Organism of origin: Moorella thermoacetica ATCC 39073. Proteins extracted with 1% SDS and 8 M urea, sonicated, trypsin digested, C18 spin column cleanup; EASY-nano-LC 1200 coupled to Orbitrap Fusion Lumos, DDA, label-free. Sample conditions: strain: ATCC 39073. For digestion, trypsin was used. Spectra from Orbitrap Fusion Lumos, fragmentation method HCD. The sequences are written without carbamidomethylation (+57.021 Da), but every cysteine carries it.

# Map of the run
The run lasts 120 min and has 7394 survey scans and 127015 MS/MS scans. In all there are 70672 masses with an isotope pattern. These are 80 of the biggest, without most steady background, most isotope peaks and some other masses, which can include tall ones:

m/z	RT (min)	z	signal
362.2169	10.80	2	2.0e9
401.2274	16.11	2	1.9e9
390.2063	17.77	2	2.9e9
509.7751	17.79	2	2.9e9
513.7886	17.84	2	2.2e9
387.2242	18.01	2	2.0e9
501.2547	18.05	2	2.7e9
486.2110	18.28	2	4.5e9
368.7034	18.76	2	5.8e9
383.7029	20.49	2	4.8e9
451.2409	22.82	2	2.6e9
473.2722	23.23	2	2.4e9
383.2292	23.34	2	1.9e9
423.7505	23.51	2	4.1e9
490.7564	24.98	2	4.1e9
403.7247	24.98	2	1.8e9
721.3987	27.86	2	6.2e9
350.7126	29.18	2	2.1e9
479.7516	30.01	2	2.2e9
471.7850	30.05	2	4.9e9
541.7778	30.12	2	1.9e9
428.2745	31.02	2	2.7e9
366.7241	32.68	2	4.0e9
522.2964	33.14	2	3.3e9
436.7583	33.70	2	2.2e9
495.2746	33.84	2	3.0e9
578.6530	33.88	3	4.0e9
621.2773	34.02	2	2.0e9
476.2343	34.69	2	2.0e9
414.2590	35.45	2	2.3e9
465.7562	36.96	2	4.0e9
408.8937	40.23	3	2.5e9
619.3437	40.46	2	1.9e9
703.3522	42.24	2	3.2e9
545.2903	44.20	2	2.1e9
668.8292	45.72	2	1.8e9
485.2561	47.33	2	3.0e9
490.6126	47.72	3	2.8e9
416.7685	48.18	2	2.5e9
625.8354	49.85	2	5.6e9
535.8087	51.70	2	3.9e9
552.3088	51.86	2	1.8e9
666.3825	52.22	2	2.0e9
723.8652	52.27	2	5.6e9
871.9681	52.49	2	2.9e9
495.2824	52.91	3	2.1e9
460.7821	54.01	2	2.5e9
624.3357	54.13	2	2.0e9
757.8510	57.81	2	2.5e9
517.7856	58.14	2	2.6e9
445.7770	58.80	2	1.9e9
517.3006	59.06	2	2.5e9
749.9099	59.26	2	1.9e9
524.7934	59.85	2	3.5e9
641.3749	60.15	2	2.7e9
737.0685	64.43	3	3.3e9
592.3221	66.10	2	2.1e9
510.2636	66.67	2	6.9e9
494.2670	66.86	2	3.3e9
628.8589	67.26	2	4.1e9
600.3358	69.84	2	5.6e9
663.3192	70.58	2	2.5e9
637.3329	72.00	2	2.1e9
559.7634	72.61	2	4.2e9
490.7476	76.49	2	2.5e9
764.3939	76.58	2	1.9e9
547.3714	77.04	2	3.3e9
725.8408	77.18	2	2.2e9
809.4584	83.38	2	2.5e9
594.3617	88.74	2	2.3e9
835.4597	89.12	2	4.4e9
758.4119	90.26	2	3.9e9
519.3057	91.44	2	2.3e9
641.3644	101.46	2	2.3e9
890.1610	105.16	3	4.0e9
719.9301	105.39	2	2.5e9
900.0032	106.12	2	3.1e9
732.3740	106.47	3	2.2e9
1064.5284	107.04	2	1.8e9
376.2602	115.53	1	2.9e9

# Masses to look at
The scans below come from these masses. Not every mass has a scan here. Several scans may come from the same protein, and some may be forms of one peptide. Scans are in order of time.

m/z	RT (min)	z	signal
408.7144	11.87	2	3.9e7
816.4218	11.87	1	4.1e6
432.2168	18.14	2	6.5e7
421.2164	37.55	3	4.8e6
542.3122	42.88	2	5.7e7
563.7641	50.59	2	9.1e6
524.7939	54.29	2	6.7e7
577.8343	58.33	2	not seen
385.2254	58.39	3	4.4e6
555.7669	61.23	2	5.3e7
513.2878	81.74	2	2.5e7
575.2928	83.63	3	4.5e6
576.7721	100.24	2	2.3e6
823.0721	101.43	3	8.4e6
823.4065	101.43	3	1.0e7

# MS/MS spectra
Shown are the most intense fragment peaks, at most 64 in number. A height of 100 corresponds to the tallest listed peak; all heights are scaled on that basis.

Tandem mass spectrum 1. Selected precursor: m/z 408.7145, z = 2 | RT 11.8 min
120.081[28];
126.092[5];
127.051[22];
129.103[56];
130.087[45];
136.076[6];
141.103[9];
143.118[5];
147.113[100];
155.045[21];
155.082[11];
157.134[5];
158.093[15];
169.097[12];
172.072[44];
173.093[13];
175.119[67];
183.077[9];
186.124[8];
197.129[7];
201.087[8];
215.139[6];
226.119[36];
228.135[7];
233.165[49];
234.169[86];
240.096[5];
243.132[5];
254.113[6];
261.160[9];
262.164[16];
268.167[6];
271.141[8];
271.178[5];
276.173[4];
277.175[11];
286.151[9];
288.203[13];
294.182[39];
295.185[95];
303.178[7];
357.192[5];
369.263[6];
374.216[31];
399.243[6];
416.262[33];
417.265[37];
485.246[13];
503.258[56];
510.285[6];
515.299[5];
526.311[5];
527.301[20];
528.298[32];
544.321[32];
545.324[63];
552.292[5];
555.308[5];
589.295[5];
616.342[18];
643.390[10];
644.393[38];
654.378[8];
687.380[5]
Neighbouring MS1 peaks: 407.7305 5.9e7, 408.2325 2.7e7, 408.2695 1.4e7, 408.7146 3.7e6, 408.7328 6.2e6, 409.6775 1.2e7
Likeliest peptide: EAIEAQR (confidence 0.99)
Protein: DNA methylase N-4/N-6 (Moth_0639, Q2RKS2)
What each peak is: 175.119: y1, 303.178: y2, 374.216: y3, 503.258: y4, 616.342: y5, 687.380: y6, 201.087: b2, 158.093: y1-NH3, 286.151: y2-NH3, 357.192: y3-NH3, 485.246: y4-H2O, 183.077: b2-H2O, 173.093: a2

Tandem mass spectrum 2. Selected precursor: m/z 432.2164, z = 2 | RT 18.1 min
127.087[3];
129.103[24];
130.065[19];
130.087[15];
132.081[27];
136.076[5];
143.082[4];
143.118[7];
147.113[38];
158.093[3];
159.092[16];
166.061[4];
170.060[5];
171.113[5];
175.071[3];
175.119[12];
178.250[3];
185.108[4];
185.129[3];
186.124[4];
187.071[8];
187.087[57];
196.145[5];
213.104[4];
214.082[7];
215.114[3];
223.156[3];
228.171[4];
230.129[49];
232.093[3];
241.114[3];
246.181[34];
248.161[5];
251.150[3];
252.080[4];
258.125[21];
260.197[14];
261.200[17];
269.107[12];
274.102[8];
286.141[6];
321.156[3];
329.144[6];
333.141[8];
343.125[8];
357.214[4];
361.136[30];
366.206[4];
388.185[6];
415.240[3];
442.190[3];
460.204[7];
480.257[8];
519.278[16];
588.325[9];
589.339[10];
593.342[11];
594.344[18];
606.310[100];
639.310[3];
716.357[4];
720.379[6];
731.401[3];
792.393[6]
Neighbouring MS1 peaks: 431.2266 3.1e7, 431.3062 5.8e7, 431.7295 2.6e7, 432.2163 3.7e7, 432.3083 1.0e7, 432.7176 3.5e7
Likeliest peptide: AWSSGEVK (confidence 0.90)
Protein: DNA-directed RNA polymerase subunit beta' (rpoC, Q2RFP0)
What each peak is: 147.113: y1, 246.181: y2, 519.278: y5, 606.310: y6, 792.393: y7, 258.125: b2, 129.103: y1-H2O, 130.087: y1-NH3, 228.171: y2-H2O, 357.214: y3-H2O, 388.185: y7-NH3++, 230.129: a2, 175.071: internal SS, 187.071: internal GE, 214.082: internal SSG-H2O, 232.093: internal SSG, 274.102: internal SGE, 286.141: internal GEV, 361.136: internal SSGE, 159.092: immonium W

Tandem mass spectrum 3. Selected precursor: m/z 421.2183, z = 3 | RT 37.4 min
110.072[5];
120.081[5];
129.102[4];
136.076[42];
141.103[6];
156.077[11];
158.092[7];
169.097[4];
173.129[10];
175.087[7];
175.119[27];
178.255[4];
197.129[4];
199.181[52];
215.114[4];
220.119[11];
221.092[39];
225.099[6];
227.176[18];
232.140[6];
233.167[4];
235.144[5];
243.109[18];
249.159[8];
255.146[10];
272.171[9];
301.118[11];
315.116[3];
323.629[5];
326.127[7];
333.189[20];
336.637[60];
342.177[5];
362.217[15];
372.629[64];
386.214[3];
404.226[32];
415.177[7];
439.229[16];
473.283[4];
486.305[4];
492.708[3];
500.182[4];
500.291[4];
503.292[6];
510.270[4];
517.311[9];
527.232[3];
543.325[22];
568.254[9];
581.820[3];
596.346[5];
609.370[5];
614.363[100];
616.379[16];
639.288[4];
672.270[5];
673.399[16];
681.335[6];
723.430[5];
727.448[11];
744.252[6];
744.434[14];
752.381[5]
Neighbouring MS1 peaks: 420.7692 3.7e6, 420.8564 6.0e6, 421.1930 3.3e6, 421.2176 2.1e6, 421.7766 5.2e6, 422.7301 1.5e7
Likeliest peptide: MGHIELAAPVSH (confidence 0.90)
Protein: DNA-directed RNA polymerase subunit beta' (rpoC, Q2RFP0)
What each peak is: 156.077: y1, 243.109: y2, 342.177: y3, 439.229: y4, 220.119: y4++, 510.270: y5, 326.127: b3, 568.254: b5, 681.335: b6, 752.381: b7, 225.099: y2-H2O, 110.072: immonium H

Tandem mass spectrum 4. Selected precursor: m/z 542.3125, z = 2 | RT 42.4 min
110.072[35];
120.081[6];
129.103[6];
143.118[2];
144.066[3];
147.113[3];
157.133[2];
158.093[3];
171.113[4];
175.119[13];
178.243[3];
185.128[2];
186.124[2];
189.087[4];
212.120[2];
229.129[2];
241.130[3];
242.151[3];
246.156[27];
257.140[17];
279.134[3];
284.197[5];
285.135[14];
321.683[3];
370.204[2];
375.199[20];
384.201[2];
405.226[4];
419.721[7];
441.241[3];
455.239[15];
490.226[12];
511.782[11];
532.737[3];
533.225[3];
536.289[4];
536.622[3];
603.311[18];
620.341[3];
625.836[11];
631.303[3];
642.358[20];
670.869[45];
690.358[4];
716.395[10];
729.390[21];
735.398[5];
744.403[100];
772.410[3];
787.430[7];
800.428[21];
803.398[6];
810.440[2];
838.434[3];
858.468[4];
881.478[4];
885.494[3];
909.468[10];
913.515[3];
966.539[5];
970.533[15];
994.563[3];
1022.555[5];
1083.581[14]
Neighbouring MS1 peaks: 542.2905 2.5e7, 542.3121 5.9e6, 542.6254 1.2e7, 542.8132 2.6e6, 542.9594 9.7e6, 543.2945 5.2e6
Likeliest peptide: IGLASPEQIR (confidence 0.99)
Protein: DNA-directed RNA polymerase subunit beta' (rpoC, Q2RFP0)
What each peak is: 175.119: y1, 642.358: y5, 321.683: y5++, 729.390: y6, 800.428: y7, 913.515: y8, 970.533: y9, 171.113: b2, 284.197: b3, 158.093: y1-NH3, 143.118: a2
Probable second peptide in the scan: HFTRPGAAALLDEAR, charge 3, m/z 542.29; its peaks: 246.156: y2, 285.135: b2, 375.199: y3, 490.226: y4, 603.311: y5, 716.395: y6, 787.430: y7, 838.434: b8, 858.468: y8, 909.468: b9, 1022.555: b10, 1083.581: y11

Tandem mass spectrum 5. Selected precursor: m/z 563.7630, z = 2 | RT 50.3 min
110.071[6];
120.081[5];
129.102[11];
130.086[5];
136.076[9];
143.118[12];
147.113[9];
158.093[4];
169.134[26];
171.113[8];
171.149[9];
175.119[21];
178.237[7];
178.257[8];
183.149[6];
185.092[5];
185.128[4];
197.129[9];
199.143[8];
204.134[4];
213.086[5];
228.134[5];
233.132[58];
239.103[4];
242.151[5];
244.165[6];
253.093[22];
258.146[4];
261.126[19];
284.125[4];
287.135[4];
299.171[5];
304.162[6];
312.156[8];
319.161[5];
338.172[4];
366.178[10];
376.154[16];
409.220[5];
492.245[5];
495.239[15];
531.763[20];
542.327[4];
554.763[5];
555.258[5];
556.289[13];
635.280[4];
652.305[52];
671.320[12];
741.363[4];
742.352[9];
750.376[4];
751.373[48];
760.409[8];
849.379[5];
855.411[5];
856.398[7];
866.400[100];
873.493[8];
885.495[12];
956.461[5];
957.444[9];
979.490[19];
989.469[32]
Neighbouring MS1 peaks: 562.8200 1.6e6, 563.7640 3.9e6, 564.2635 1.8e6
Likeliest peptide: M[+15.9949]LDVSNFER (confidence 0.99)
Protein: DNA-directed RNA polymerase subunit beta' (rpoC, Q2RFP0)
What each peak is: 175.119: y1, 304.162: y2, 652.305: y5, 751.373: y6, 866.400: y7, 979.490: y8, 261.126: b2, 376.154: b3, 158.093: y1-NH3, 287.135: y2-NH3, 635.280: y5-NH3, 849.379: y7-NH3, 197.129: b2-CH4SO, 312.156: b3-CH4SO, 233.132: a2, 531.763: precursor-CH4SO++, 554.763: precursor-H2O++, 120.081: immonium F

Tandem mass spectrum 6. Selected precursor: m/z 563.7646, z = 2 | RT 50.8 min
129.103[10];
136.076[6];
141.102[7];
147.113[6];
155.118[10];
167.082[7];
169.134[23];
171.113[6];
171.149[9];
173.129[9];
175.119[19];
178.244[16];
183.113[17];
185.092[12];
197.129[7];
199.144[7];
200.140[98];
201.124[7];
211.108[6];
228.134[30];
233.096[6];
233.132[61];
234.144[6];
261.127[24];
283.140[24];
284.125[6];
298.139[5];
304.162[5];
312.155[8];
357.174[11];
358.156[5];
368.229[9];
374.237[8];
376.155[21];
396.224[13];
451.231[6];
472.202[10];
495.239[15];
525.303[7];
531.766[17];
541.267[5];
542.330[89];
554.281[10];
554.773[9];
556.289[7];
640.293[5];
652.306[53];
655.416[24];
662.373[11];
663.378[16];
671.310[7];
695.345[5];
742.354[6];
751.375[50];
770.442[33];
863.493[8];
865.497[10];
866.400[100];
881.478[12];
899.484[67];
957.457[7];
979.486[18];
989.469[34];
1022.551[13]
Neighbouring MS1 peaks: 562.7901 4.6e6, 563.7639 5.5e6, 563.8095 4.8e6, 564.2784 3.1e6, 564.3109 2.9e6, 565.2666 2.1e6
Same precursor as scan 5 and at about the same time. Shared peaks include that scan's b2, b3, y1, y2, y5, y6, y7 and y8.
Likeliest peptide: M[+15.9949]LDVSNFER (confidence 0.99)
Protein: DNA-directed RNA polymerase subunit beta' (rpoC, Q2RFP0)
What each peak is: 175.119: y1, 304.162: y2, 451.231: y3, 283.140: y4++, 652.306: y5, 751.375: y6, 866.400: y7, 979.486: y8, 261.127: b2, 376.155: b3, 197.129: b2-CH4SO, 312.155: b3-CH4SO, 233.132: a2, 531.766: precursor-CH4SO++
Probable second peptide in the scan: NLEDIPANIK, charge 2, m/z 563.81; its peaks: 147.113: y1, 228.134: b2, 472.202: b4, 542.330: y5, 655.416: y6, 770.442: y7, 899.484: y8

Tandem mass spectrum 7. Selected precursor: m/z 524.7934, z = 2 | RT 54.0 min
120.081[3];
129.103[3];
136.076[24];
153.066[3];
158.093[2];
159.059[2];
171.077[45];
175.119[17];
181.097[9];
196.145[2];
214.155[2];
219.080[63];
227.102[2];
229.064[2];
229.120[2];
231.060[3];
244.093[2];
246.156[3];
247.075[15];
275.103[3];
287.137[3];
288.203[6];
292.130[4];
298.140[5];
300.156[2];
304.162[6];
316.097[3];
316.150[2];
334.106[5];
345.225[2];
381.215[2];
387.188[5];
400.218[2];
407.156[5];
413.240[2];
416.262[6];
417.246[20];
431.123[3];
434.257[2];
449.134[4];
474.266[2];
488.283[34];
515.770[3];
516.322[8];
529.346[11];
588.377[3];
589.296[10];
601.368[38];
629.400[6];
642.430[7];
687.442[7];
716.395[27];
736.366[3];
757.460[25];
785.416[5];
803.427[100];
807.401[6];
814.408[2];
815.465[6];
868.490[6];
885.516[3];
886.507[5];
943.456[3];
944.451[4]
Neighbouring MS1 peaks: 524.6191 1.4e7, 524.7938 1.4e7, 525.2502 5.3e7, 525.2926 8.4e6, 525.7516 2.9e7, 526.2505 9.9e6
Likeliest peptide: YQDILAVAR (confidence 0.99)
Protein: DNA methylase N-4/N-6 (Moth_0639, Q2RKS2)
What each peak is: 175.119: y1, 246.156: y2, 345.225: y3, 416.262: y4, 529.346: y5, 642.430: y6, 757.460: y7, 885.516: y8, 292.130: b2, 407.156: b3, 803.427: b7, 158.093: y1-NH3, 868.490: y8-NH3, 434.257: y8-H2O++, 275.103: b2-NH3, 785.416: b7-H2O, 413.240: internal DILA, 136.076: immonium Y
Probable second peptide in the scan: DMSDLAIER, charge 2, m/z 525.25; its peaks: 247.075: b2, 304.162: y2, 334.106: b3, 417.246: y3, 449.134: b4, 488.283: y4, 601.368: y5, 716.395: y6

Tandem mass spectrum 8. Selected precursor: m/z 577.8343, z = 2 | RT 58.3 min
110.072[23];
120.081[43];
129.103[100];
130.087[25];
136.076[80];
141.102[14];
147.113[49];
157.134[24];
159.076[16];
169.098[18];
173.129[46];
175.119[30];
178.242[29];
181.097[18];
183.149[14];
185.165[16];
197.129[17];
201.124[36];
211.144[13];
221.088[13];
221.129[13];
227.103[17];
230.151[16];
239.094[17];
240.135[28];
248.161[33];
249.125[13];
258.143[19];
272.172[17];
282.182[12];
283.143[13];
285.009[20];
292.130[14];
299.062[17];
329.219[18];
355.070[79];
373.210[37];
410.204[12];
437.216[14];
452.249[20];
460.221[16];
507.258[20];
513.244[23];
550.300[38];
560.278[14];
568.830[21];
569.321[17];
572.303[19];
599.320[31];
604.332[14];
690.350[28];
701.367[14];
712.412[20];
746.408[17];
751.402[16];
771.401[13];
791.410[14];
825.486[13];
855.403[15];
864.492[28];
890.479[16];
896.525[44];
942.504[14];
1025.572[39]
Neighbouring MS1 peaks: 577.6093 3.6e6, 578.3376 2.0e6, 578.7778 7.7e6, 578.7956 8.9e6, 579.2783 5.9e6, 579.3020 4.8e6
Likeliest peptide: KEALIFGFTK as its M+1 isotope (confidence 0.99)
Protein: DNA methylase N-4/N-6 (Moth_0639, Q2RKS2)
What each peak is: 147.113: y1, 248.161: y2, 452.249: y4, 599.320: y5, 712.412: y6, 825.486: y7, 896.525: y8, 1025.572: y9, 258.143: b2, 129.103: y1-H2O, 130.087: y1-NH3, 240.135: b2-H2O, 230.151: a2, 568.830: precursor-NH3++, 120.081: immonium F

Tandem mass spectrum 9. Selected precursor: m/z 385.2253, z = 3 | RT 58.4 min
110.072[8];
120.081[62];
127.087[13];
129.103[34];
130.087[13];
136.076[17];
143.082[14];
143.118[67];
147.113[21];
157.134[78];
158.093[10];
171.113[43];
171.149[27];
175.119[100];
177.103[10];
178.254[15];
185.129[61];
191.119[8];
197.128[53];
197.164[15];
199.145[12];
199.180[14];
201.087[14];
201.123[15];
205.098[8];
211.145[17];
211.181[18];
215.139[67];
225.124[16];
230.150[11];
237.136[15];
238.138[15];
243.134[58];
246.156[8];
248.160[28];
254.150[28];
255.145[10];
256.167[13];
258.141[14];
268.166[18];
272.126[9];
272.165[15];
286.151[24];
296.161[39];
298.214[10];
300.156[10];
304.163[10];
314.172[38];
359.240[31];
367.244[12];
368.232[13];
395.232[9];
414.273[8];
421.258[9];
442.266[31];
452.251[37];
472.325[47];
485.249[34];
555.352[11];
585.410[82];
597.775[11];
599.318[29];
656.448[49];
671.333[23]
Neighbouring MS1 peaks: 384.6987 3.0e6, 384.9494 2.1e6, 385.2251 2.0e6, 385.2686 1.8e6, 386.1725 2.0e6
Likeliest peptide: KEALIFGFTK (confidence 0.99)
Protein: DNA methylase N-4/N-6 (Moth_0639, Q2RKS2)
What each peak is: 147.113: y1, 248.160: y2, 395.232: y3, 452.251: y4, 599.318: y5, 258.141: b2, 442.266: b4, 555.352: b5, 129.103: y1-H2O, 130.087: y1-NH3, 230.150: a2, 414.273: a4, 120.081: immonium F

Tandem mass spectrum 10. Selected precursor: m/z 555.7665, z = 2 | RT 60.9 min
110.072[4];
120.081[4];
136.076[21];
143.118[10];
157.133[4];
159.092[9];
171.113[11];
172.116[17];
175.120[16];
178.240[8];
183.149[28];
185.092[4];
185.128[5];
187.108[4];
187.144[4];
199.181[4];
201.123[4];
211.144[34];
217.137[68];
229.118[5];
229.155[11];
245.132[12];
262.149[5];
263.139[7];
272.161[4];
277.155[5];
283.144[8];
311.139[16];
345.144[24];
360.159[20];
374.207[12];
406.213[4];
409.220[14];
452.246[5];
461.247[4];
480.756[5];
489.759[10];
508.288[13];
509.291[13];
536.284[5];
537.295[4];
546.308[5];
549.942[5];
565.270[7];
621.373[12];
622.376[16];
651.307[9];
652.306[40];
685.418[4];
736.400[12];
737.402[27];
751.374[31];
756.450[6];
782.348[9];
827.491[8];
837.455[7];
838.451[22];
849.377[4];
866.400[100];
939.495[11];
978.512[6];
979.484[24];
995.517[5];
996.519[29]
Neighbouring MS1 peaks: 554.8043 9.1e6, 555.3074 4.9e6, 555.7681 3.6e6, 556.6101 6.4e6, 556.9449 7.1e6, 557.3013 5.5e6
Compared with scan 5, the neutral mass is about 15.99 Da lighter. The peaks in common include scan 5's y1, y5, y6, y7 and y8. Shifted by that mass: that scan's b2 to 245.132, b3 to 360.159.
Likeliest peptide: MLDVSNFER (confidence 0.99)
Protein: DNA-directed RNA polymerase subunit beta' (rpoC, Q2RFP0)
What each peak is: 175.120: y1, 565.270: y4, 283.144: y4++, 652.306: y5, 751.374: y6, 866.400: y7, 979.484: y8, 245.132: b2, 360.159: b3, 849.377: y7-NH3, 217.137: a2, 120.081: immonium F

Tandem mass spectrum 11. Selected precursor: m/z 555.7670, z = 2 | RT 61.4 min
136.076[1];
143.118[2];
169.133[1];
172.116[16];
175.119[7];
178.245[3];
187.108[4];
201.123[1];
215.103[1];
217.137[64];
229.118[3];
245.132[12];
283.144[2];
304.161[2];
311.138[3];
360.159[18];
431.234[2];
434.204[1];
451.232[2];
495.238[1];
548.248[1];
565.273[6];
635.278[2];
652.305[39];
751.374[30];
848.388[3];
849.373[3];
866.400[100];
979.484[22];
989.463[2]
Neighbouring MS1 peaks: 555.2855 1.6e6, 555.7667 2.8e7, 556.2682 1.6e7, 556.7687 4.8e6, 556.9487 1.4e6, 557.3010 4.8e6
Same precursor as scan 10. The peaks in common include scan 10's b2, b3, y1, y4, y5, y6, y7 and y8.
Likeliest peptide: MLDVSNFER (confidence 0.99)
Protein: DNA-directed RNA polymerase subunit beta' (rpoC, Q2RFP0)
What each peak is: 175.119: y1, 304.161: y2, 451.232: y3, 565.273: y4, 652.305: y5, 751.374: y6, 866.400: y7, 979.484: y8, 245.132: b2, 360.159: b3, 434.204: y3-NH3, 548.248: y4-NH3, 635.278: y5-NH3, 848.388: y7-H2O, 849.373: y7-NH3, 217.137: a2, 187.108: internal VS, 201.123: internal LD-CO, 215.103: internal DV, 229.118: internal LD

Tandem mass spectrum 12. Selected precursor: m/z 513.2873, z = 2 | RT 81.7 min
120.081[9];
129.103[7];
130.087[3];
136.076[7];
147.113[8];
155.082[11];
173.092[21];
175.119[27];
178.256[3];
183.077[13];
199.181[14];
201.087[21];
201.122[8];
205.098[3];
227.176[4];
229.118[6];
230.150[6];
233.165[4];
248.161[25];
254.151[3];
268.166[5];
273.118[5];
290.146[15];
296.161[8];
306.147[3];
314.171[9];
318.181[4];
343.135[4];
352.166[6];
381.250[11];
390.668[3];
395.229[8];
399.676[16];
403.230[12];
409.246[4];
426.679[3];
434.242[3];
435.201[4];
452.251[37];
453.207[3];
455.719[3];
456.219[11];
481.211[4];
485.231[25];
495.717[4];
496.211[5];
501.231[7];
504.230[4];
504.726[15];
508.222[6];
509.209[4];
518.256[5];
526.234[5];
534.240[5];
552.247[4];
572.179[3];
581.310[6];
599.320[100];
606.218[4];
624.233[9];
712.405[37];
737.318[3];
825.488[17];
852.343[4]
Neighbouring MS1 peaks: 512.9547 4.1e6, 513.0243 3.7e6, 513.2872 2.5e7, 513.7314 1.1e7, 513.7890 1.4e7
Compared with scan 9, this peptide measures about 128.09 Da lighter. Recurring here: scan 9's y1, y2, y3, y4 and y5. Moved by the same mass: that scan's b4 to 314.171 (b3 here).
Likeliest peptide: EALIFGFTK (confidence 0.99)
Protein: DNA methylase N-4/N-6 (Moth_0639, Q2RKS2)
What each peak is: 147.113: y1, 248.161: y2, 395.229: y3, 452.251: y4, 599.320: y5, 712.405: y6, 825.488: y7, 201.087: b2, 314.171: b3, 129.103: y1-H2O, 130.087: y1-NH3, 230.150: y2-H2O, 434.242: y4-H2O, 581.310: y5-H2O, 183.077: b2-H2O, 296.161: b3-H2O, 409.246: b4-H2O, 173.092: a2, 199.181: internal LI-CO, 205.098: internal FG, 227.176: internal LI, 306.147: internal GFT, 318.181: internal IFG, 352.166: internal FGF, 120.081: immonium F

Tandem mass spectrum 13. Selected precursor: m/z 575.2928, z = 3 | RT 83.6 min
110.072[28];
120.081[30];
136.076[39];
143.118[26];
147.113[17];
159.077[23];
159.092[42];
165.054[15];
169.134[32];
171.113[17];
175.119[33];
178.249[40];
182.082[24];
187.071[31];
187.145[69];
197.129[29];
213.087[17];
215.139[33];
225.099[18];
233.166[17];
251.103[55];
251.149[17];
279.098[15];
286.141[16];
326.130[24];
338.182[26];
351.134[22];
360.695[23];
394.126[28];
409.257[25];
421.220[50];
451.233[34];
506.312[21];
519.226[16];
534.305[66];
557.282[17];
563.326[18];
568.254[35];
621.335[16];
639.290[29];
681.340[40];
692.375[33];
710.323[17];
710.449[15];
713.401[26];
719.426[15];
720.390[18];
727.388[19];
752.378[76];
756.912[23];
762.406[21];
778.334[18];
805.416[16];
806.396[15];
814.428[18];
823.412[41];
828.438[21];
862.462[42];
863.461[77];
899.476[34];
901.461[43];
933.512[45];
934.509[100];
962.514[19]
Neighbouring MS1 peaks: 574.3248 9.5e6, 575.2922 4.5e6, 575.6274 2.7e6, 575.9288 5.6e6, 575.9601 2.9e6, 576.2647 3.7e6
Relative to scan 3, the neutral mass is about 462.22 Da heavier. Shared peaks include that scan's b3, b5, b6 and b7. Moved by the same mass, divided by the ion's charge: that scan's y4 to 901.461 (y7 here), y4++ to 451.233 (y7++ here).
Likeliest peptide: MGHIELAAPVSHIWY (confidence 0.90)
Protein: DNA-directed RNA polymerase subunit beta' (rpoC, Q2RFP0)
What each peak is: 182.082: y1, 901.461: y7, 451.233: y7++, 326.130: b3, 568.254: b5, 681.340: b6, 752.378: b7, 823.412: b8, 338.182: internal SHI, 421.220: internal PVSH, 534.305: internal PVSHI, 110.072: immonium H, 136.076: immonium Y, 159.092: immonium W

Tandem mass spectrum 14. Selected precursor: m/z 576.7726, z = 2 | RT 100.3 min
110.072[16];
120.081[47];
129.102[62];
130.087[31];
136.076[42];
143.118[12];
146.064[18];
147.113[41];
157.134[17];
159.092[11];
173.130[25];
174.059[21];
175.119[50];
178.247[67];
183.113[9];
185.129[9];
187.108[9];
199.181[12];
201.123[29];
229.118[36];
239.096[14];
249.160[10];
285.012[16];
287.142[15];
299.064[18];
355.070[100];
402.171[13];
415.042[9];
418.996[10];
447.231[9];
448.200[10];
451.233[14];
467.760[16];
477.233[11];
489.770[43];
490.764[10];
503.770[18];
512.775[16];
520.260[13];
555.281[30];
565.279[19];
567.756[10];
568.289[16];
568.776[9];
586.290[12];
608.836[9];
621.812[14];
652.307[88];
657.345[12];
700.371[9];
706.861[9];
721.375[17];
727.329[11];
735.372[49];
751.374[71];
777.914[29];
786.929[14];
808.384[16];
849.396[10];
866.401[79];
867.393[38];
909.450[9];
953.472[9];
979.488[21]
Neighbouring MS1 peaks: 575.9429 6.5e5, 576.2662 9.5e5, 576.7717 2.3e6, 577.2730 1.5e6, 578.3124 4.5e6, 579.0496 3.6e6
Compared with scan 11, the neutral mass is about 42.01 Da heavier. The peaks in common include that scan's y1, y3, y4, y5, y6, y7 and y8. Shifted by that mass: that scan's b2 to 287.142, b3 to 402.171.
Likeliest peptide: [+42.0106]-MLDVSNFER (confidence 0.99)
Protein: DNA-directed RNA polymerase subunit beta' (rpoC, Q2RFP0)
What each peak is: 175.119: y1, 451.233: y3, 565.279: y4, 652.307: y5, 751.374: y6, 866.401: y7, 979.488: y8, 174.059: b1, 287.142: b2, 402.171: b3, 146.064: a1, 120.081: immonium F

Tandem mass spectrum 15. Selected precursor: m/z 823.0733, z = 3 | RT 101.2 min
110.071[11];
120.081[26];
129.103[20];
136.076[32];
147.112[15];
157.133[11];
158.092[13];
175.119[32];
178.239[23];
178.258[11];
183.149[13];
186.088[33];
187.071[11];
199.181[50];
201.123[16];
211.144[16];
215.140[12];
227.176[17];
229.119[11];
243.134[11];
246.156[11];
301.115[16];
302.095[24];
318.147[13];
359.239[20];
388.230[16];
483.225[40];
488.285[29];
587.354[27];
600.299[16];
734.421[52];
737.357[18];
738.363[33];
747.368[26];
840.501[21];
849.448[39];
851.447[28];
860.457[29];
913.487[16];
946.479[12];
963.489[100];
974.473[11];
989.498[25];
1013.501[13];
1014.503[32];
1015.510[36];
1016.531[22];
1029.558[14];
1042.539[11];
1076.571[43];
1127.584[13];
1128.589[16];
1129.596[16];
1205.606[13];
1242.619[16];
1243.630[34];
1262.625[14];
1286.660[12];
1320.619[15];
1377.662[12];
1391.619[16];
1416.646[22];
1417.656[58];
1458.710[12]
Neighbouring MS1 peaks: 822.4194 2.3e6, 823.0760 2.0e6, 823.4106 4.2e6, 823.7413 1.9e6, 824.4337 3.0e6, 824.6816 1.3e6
Likeliest peptide: KLDQDFLETN[+0.9840]GEINDFVEIAR (confidence 0.90)
Protein: DNA methylase N-4/N-6 (Moth_0639, Q2RKS2)
What each peak is: 175.119: y1, 246.156: y2, 359.239: y3, 488.285: y4, 587.354: y5, 734.421: y6, 849.448: y7, 963.489: y8, 1076.571: y9, 1205.606: y10, 1262.625: y11, 1377.662: y12, 600.299: b5, 747.368: b6, 860.457: b7, 989.498: b8, 1391.619: b12, 158.092: y1-NH3, 946.479: y8-NH3, 120.081: immonium F

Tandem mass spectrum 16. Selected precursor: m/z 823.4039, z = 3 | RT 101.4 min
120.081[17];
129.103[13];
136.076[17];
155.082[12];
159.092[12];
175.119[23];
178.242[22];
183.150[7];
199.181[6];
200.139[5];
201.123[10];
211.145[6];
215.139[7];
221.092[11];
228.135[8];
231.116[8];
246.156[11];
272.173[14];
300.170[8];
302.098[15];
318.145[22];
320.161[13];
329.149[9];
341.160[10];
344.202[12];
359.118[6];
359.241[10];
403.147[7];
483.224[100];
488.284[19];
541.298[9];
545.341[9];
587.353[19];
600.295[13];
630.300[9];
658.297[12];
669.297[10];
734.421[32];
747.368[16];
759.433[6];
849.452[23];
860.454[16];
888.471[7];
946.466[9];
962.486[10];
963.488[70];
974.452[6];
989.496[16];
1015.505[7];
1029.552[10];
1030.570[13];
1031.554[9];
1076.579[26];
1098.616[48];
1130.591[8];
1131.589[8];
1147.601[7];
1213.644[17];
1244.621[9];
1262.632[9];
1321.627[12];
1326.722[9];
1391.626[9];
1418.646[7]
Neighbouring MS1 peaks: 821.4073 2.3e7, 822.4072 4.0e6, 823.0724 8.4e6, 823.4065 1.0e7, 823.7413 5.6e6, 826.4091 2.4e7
Likeliest peptide: KLDQDFLETN[+0.9840]GEINDFVEIAR as its M+1 isotope (confidence 0.90)
Protein: DNA methylase N-4/N-6 (Moth_0639, Q2RKS2)
What each peak is: 175.119: y1, 246.156: y2, 359.241: y3, 488.284: y4, 587.353: y5, 734.421: y6, 849.452: y7, 963.488: y8, 1076.579: y9, 1262.632: y11, 600.295: b5, 747.368: b6, 860.454: b7, 989.496: b8, 1391.626: b12, 946.466: y8-NH3, 1244.621: y11-H2O, 302.098: internal N[+0.9840]GE, 359.118: internal DQD, 403.147: internal ETN[+0.9840]G, 120.081: immonium F

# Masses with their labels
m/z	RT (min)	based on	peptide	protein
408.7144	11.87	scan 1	EAIEAQR	DNA methylase N-4/N-6 (Q2RKS2)
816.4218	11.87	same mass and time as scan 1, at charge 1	EAIEAQR	DNA methylase N-4/N-6 (Q2RKS2)
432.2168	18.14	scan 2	AWSSGEVK	rpoC
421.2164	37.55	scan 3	MGHIELAAPVSH	rpoC
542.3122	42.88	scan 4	IGLASPEQIR	rpoC
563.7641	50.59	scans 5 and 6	M[+15.9949]LDVSNFER	rpoC
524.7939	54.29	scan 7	YQDILAVAR	DNA methylase N-4/N-6 (Q2RKS2)
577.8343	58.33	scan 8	KEALIFGFTK as its M+1 isotope	DNA methylase N-4/N-6 (Q2RKS2)
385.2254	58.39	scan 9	KEALIFGFTK	DNA methylase N-4/N-6 (Q2RKS2)
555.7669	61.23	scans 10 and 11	MLDVSNFER	rpoC
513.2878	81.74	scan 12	EALIFGFTK	DNA methylase N-4/N-6 (Q2RKS2)
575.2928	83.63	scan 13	MGHIELAAPVSHIWY	rpoC
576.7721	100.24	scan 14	[+42.0106]-MLDVSNFER	rpoC
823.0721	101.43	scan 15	KLDQDFLETN[+0.9840]GEINDFVEIAR	DNA methylase N-4/N-6 (Q2RKS2)
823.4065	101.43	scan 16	KLDQDFLETN[+0.9840]GEINDFVEIAR as its M+1 isotope	DNA methylase N-4/N-6 (Q2RKS2)

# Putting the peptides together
- Scans 1, 7, 8, 9, 12, 15 and 16: 5 peptides of DNA methylase N-4/N-6 (Moth_0639, Q2RKS2). These scans cover residues 768-774, 801-810 and 817-846 of its 852 residues.
- Scans 2, 3, 4, 5, 6, 10, 11, 13 and 14: 5 peptides of DNA-directed RNA polymerase subunit beta' (rpoC, Q2RFP0). These scans cover residues 1-9, 12-29 and 92-106 of its 1164 residues.